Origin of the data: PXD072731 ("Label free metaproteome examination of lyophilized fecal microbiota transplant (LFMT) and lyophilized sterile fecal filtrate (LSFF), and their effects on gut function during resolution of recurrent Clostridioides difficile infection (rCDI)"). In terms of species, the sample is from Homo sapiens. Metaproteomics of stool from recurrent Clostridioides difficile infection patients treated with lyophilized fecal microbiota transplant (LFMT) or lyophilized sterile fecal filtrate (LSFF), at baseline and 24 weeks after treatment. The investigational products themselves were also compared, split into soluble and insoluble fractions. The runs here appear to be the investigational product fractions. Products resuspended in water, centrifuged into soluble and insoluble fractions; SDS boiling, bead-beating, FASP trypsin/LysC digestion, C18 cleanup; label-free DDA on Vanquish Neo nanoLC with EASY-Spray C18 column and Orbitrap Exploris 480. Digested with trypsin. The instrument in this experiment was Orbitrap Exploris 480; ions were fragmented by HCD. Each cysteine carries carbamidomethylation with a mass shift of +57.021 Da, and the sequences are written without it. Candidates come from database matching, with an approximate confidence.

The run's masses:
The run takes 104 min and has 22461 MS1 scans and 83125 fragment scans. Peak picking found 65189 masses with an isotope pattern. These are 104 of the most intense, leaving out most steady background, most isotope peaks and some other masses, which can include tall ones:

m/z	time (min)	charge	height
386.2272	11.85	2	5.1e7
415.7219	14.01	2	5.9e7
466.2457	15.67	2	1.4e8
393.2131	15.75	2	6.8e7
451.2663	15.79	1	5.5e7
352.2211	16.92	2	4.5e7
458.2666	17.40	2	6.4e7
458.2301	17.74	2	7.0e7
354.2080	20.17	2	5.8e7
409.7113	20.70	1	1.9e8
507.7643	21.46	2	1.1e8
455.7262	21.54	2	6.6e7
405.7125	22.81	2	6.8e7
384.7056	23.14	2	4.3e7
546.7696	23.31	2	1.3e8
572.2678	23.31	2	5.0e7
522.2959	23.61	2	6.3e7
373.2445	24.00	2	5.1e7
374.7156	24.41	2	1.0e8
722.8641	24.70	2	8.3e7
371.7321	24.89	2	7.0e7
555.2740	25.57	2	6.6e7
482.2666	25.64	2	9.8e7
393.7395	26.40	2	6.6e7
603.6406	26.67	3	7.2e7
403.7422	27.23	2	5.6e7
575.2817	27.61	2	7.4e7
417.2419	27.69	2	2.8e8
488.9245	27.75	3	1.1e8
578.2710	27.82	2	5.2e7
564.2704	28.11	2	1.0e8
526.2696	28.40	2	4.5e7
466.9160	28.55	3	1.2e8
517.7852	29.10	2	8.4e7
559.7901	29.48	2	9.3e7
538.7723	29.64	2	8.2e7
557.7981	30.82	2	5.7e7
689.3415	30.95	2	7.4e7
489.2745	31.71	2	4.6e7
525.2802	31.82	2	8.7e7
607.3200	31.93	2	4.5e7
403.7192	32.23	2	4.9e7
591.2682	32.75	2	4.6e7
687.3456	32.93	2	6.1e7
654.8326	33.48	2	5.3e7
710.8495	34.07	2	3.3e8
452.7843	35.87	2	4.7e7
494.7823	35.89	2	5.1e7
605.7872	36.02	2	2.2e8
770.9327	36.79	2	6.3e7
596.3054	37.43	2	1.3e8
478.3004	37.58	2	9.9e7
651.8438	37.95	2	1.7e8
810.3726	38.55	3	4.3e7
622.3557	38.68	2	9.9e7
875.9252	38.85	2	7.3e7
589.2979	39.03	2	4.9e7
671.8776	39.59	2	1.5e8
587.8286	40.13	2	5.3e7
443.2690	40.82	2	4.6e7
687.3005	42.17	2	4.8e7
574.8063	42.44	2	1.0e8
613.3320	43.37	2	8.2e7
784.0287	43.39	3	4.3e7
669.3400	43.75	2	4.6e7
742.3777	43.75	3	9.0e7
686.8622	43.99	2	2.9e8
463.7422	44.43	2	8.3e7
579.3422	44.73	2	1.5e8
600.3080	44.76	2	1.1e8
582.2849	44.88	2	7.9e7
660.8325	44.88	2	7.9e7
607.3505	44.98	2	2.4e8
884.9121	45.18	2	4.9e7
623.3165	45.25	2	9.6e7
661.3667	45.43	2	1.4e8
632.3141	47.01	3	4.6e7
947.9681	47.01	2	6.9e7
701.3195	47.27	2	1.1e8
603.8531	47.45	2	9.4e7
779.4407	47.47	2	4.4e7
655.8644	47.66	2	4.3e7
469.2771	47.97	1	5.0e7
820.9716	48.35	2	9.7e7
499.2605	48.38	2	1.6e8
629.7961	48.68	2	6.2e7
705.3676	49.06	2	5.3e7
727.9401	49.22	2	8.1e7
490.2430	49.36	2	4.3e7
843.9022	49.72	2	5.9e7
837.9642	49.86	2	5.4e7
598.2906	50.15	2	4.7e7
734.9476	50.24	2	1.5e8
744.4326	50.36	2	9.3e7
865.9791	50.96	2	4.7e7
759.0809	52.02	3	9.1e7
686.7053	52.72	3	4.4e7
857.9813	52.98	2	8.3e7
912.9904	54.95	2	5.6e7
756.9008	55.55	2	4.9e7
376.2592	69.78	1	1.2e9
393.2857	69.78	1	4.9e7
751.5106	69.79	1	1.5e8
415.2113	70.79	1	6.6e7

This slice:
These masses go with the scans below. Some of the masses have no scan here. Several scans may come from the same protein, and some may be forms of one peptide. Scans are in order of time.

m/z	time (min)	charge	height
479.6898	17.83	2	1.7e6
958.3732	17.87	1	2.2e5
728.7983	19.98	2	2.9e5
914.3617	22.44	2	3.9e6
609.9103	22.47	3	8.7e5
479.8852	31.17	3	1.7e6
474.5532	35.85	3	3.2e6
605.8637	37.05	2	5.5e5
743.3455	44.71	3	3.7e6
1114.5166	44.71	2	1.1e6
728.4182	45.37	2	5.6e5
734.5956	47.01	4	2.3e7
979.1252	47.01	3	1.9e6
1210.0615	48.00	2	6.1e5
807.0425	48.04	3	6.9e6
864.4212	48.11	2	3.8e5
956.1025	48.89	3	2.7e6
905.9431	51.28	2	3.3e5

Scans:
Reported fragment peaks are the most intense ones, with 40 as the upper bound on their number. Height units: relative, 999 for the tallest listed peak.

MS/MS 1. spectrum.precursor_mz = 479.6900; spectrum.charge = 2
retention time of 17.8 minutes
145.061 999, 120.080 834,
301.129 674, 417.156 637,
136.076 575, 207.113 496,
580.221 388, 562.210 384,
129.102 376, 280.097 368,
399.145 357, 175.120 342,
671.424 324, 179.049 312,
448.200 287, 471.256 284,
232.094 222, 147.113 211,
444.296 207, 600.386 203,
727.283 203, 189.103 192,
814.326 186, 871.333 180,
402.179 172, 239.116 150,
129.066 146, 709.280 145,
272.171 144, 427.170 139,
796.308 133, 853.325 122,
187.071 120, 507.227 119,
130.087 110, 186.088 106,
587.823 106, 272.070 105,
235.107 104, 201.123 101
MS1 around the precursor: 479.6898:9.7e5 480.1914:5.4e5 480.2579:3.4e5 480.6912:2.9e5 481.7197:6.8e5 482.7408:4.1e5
Candidate: SGSFYHTC
Estimated confidence: secure, 99%
What each peak is: 120.08 F immonium; 136.08 Y immonium; 145.06 b2; 179.05 y1; 207.11 int(SF-CO); 232.09 b3; 235.11 int(SF); 239.12 int(HT); 280.10 y2; 301.13 int(YH); 399.15 y3-H2O; 402.18 int(YHT); 417.16 y3; 427.17 y7-H2O++; 448.20 int(FYH); 562.21 y4-H2O; 580.22 y4; 709.28 y5-H2O; 727.28 y5; 796.31 y6-H2O; 814.33 y6; 853.33 y7-H2O; 871.33 y7

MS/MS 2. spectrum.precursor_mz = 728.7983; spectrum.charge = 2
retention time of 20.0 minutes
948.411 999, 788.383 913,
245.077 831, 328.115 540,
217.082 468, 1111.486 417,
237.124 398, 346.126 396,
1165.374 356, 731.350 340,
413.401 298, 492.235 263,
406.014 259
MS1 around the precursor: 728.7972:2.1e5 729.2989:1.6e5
Candidate: DETYCGPAAESEK
Estimated confidence: secure, 99%
What each peak is: 217.08 a2; 245.08 b2; 328.12 b3-H2O; 346.13 b3; 492.24 y4; 731.35 y7; 788.38 y8; 948.41 y9; 1111.49 y10

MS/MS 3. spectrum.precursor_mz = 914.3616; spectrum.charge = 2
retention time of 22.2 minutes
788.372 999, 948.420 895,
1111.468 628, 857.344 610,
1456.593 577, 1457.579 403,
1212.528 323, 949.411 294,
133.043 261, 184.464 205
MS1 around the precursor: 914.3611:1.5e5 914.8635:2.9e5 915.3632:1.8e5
Compared with scan 2, this peptide measures about 371.13 Da heavier. Shared peaks include scan 2's y8, y9 and y10.
Candidate: NPCDETYCGPAAESEK
Estimated confidence: probable, 90%
What each peak is: 133.04 C(cam) immonium; 788.37 y8; 857.34 y15++; 948.42 y9; 1111.47 y10; 1212.53 y11; 1456.59 y13

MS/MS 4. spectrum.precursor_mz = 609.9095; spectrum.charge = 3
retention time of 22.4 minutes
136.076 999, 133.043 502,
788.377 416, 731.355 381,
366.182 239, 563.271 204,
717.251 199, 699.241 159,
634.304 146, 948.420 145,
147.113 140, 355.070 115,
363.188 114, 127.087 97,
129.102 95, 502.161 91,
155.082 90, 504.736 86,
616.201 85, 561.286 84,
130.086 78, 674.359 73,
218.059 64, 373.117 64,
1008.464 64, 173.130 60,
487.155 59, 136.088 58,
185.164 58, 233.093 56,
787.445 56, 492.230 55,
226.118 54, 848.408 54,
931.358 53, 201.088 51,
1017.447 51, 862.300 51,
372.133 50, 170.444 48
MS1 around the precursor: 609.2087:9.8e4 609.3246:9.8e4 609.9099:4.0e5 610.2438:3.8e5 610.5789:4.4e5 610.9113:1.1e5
Compared with scan 2, the neutral mass is about 371.12 Da heavier. The peaks in common include scan 2's y4, y7, y8 and y9. Moved by the same mass: that scan's b2 to 616.20 (b5 here), b3 to 717.25 (b6 here).
Candidate: NPCDETYCGPAAESEK
Estimated confidence: secure, 99%
What each peak is: 127.09 int(GP-CO); 129.10 y1-H2O; 130.09 y1-NH3; 133.04 C(cam) immonium; 136.08 Y immonium; 147.11 y1; 155.08 int(GP); 201.09 int(AE); 218.06 int(CG); 226.12 int(GPA); 363.19 y3; 366.18 y7++; 372.13 b3; 373.12 int(PCD); 487.16 b4; 492.23 y4; 502.16 int(PCDE); 563.27 y5; 616.20 b5; 634.30 y6; 699.24 b6-H2O; 717.25 b6; 731.36 y7; 788.38 y8; 862.30 b7-H2O; 948.42 y9

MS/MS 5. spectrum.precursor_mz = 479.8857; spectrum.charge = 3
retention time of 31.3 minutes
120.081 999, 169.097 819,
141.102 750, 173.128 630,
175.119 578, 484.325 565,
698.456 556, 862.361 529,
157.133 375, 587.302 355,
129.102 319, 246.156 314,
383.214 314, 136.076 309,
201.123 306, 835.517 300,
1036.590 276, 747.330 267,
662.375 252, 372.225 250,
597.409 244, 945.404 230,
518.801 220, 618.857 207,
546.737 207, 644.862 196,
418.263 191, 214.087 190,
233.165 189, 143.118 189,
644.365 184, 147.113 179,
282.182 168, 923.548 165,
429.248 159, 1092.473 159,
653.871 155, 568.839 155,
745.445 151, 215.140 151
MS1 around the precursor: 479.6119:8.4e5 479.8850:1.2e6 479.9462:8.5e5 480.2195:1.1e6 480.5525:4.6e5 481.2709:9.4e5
Candidate: PAIFM[Oxidation]DCGFHAR
Estimated confidence: secure, 99%
What each peak is: 120.08 F immonium; 141.10 a2; 169.10 b2; 175.12 y1; 246.16 y2; 282.18 b3; 383.21 y3; 429.25 b4; 587.30 y5; 747.33 y6; 862.36 y7; 945.40 y8-CH4SO; 1092.47 y9-CH4SO

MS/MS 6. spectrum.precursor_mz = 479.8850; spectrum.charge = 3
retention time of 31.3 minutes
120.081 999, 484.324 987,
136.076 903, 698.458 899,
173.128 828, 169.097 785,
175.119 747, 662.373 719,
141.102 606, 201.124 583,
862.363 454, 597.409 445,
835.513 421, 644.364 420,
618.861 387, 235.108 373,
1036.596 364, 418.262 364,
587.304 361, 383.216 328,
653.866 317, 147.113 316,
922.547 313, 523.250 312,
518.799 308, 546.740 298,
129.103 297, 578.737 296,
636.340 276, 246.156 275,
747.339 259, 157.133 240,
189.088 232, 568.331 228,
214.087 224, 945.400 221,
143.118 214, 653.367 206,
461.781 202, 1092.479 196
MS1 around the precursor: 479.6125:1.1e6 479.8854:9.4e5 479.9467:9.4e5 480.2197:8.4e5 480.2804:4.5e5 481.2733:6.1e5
Same precursor as scan 5 and at about the same time. The peaks in common include that scan's b2, y1, y2, y3, y5, y6 and y7.
Candidate: PAIFM[Oxidation]DCGFHAR
Estimated confidence: secure, 99%
What each peak is: 120.08 F immonium; 141.10 a2; 169.10 b2; 175.12 y1; 246.16 y2; 383.22 y3; 546.74 y9-CH4SO++; 578.74 y9++; 587.30 y5; 747.34 y6; 862.36 y7; 945.40 y8-CH4SO

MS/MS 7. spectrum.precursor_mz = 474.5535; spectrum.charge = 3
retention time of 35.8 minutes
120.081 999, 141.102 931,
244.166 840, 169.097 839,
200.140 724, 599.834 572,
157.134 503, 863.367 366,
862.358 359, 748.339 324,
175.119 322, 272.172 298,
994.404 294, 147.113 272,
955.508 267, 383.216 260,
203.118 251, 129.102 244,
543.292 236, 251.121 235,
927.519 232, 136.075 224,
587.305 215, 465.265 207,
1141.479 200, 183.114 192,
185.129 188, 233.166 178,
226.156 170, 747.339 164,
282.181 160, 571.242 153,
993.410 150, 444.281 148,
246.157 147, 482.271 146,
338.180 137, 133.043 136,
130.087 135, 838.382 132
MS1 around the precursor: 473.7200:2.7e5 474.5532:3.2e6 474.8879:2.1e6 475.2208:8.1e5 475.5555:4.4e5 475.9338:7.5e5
Relative to scan 6, the neutral mass is about 15.99 Da lighter. Shared peaks include that scan's b2, y1, y2, y3, y5, y6 and y7.
Candidate: PAIFMDCGFHAR
Estimated confidence: secure, 99%
What each peak is: 120.08 F immonium; 133.04 C(cam) immonium; 141.10 a2; 169.10 b2; 175.12 y1; 246.16 y2; 282.18 b3; 383.22 y3; 587.31 y5; 747.34 y6; 862.36 y7; 863.37 y7 isotope; 993.41 y8

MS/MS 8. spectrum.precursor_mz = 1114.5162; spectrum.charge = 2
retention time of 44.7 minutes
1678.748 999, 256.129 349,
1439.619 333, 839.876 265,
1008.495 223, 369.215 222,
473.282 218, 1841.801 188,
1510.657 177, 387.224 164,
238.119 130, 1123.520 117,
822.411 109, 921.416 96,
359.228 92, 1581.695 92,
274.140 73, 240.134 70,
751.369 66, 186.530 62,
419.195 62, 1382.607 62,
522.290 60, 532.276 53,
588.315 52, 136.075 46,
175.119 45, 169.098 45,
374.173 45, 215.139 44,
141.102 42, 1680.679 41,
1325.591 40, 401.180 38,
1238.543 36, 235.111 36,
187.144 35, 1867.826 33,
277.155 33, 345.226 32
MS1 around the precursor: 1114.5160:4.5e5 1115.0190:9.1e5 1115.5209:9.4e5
Candidate: ATTIYPAAGGSDDWAYDQGIR
Estimated confidence: secure, 99%
What each peak is: 136.08 Y immonium; 141.10 int(PA-CO); 169.10 int(PA); 175.12 y1; 187.14 int(TI-CO); 215.14 int(TI); 240.13 int(PAA); 256.13 b3-H2O; 274.14 b3; 277.16 int(IY); 345.23 y3; 359.23 a4; 369.22 b4-H2O; 387.22 b4; 473.28 y4; 532.28 b5-H2O; 588.32 y5; 751.37 y6; 822.41 y7; 839.88 y16++; 921.42 y17++; 1008.50 y8; 1123.52 y9; 1238.54 y10; 1325.59 y11; 1382.61 y12; 1439.62 y13; 1510.66 y14; 1581.70 y15; 1678.75 y16; 1841.80 y17

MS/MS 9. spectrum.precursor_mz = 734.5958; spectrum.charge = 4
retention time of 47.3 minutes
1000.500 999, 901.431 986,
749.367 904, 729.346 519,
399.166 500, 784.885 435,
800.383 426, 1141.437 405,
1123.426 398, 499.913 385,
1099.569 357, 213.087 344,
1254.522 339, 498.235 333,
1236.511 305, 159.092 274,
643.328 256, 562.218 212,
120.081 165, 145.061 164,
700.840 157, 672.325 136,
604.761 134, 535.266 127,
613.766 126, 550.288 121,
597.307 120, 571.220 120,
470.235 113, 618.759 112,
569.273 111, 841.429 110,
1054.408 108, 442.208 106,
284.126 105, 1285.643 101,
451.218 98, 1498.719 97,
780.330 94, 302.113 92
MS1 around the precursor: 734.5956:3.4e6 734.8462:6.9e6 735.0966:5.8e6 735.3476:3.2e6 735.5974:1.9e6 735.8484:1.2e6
Candidate: SGSFYHTCGGSLIAPDWVVTAGHCISR
Estimated confidence: secure, 99%
What each peak is: 120.08 F immonium; 145.06 b2; 159.09 W immonium; 213.09 int(PD); 284.13 int(APD); 302.11 int(DW); 399.17 int(PDW); 451.22 y8++; 498.24 int(PDWV); 499.91 y13+++; 535.27 y4; 550.29 y10++; 562.22 b11-H2O++; 571.22 b11++; 597.31 int(PDWVV); 618.76 b12-H2O++; 643.33 y11++; 672.33 y5; 700.84 y12++; 729.35 y6; 749.37 y13++; 780.33 b7; 784.89 y14++; 800.38 y7; 841.43 y15++; 901.43 y8; 1000.50 y9; 1054.41 b10; 1099.57 y10; 1123.43 b11-H2O; 1141.44 b11; 1236.51 b12-H2O; 1254.52 b12; 1285.64 y11

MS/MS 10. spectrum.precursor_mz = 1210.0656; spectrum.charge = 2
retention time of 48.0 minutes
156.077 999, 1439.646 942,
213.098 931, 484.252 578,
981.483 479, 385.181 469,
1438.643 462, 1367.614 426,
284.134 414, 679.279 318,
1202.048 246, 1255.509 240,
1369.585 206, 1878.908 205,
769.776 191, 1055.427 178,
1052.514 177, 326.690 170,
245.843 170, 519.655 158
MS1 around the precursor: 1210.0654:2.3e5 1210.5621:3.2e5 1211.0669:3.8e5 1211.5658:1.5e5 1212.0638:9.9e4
Candidate: SGSFYHTCGGSLIAPDWVVTAGH
Estimated confidence: probable, 90%
What each peak is: 156.08 y1; 213.10 y2; 284.13 y3; 385.18 y4; 484.25 y5; 679.28 b6; 981.48 y9; 1052.51 y10; 1367.61 b13; 1438.64 b14

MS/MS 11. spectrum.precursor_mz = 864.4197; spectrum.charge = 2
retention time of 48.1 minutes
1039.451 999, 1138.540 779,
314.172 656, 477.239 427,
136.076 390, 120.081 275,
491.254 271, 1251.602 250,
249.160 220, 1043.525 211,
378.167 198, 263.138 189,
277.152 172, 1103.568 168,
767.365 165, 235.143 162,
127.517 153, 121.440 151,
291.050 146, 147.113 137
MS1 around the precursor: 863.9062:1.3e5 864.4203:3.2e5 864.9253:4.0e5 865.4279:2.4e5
Candidate: VDVYIVGTDDDFIEK
Estimated confidence: probable, 90%
What each peak is: 120.08 F immonium; 136.08 Y immonium; 147.11 y1; 235.14 int(VY-CO); 249.16 int(YI-CO); 263.14 int(VY); 277.15 int(YI); 314.17 b3; 378.17 int(DVY); 477.24 b4; 491.25 int(DVYI); 1039.45 y9; 1138.54 y10; 1251.60 y11

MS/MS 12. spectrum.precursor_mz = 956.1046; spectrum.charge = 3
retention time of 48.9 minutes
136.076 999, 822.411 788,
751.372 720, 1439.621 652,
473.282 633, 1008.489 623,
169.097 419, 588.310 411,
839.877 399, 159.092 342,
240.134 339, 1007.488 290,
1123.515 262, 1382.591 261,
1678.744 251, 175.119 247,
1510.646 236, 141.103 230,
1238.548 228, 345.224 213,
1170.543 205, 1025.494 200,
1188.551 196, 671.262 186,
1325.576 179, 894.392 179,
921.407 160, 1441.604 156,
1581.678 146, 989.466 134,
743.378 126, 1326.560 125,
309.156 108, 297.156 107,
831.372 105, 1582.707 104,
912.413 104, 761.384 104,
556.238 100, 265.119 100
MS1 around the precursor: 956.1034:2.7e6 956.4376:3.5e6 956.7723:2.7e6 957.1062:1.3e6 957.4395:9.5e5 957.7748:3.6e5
Compared with scan 8, the neutral mass is about 638.27 Da heavier. Shared peaks include scan 8's y11, y12, y13, y14, y15, y16, y16++ and y17++. Shifted by that mass: scan 8's b3 to 912.41 (b9 here), b4 to 1025.49 (b10 here).
Candidate: YTYGPGATTIYPAAGGSDDWAYDQGIR
Estimated confidence: secure, 99%
What each peak is: 136.08 Y immonium; 141.10 int(PA-CO); 159.09 W immonium; 169.10 int(PA); 175.12 y1; 240.13 int(PAA); 265.12 b2; 297.16 int(PAAG); 345.22 y3; 473.28 y4; 588.31 y5; 751.37 y6; 822.41 y7; 839.88 y16++; 894.39 b9-H2O; 912.41 b9; 921.41 y17++; 1007.49 b10-H2O; 1008.49 y8; 1025.49 b10; 1123.52 y9; 1170.54 b11-H2O; 1188.55 b11; 1238.55 y10; 1325.58 y11; 1382.59 y12; 1439.62 y13; 1510.65 y14; 1581.68 y15; 1678.74 y16

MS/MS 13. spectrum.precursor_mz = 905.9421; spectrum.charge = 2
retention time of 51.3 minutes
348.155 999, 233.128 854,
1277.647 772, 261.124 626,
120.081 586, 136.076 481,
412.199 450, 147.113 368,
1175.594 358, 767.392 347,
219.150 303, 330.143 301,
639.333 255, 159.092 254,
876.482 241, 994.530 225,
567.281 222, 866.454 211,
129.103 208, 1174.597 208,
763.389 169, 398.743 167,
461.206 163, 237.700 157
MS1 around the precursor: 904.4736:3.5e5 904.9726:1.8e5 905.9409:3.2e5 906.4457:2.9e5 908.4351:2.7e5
Candidate: PYSWPWQVSLQYEK
Estimated confidence: secure, 99%
What each peak is: 129.10 y1-H2O; 136.08 Y immonium; 147.11 y1; 159.09 W immonium; 233.13 a2; 261.12 b2; 330.14 b3-H2O; 348.16 b3; 412.20 int(PWQ); 567.28 y4; 639.33 y10++; 767.39 y6; 866.45 y7; 994.53 y8; 1277.65 y10

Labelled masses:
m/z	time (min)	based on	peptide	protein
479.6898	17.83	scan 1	SGSFYHTC	CELA3A (or a close relative)
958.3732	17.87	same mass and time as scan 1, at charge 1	SGSFYHTC	CELA3A (or a close relative)
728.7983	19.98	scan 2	DETYCGPAAESEK	CPB1
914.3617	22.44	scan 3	NPCDETYCGPAAESEK	CPB1
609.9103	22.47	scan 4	NPCDETYCGPAAESEK	CPB1
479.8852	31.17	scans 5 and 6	PAIFM[Oxidation]DCGFHAR	CPB1
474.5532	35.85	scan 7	PAIFMDCGFHAR	CPB1
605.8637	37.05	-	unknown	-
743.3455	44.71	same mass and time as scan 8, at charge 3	ATTIYPAAGGSDDWAYDQGIR	CPB1
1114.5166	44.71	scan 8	ATTIYPAAGGSDDWAYDQGIR	CPB1
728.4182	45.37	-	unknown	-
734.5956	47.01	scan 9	SGSFYHTCGGSLIAPDWVVTAGHCISR	CELA3A
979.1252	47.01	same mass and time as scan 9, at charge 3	SGSFYHTCGGSLIAPDWVVTAGHCISR	CELA3A
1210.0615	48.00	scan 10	SGSFYHTCGGSLIAPDWVVTAGH	CELA3A (or a close relative)
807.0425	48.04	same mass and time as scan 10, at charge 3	SGSFYHTCGGSLIAPDWVVTAGH	CELA3A (or a close relative)
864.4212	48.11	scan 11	VDVYIVGTDDDFIEK	SLC26A3
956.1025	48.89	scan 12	YTYGPGATTIYPAAGGSDDWAYDQGIR	CPB1
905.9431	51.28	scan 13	PYSWPWQVSLQYEK	CELA3A (or a close relative)

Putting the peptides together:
- Scans 1, 9, 10 and 13: 4 peptides of Chymotrypsin-like elastase family member 3A (CELA3A, P09093). These scans cover residues 37-77 of its 270 residues. 3 of the peptides could also come from a close relative.
- Scans 2, 3, 4, 5, 6, 7, 8 and 12: 5 peptides of Carboxypeptidase B (CPB1, P15086). These scans cover residues 167-178, 266-281 and 346-372 of its 417 residues.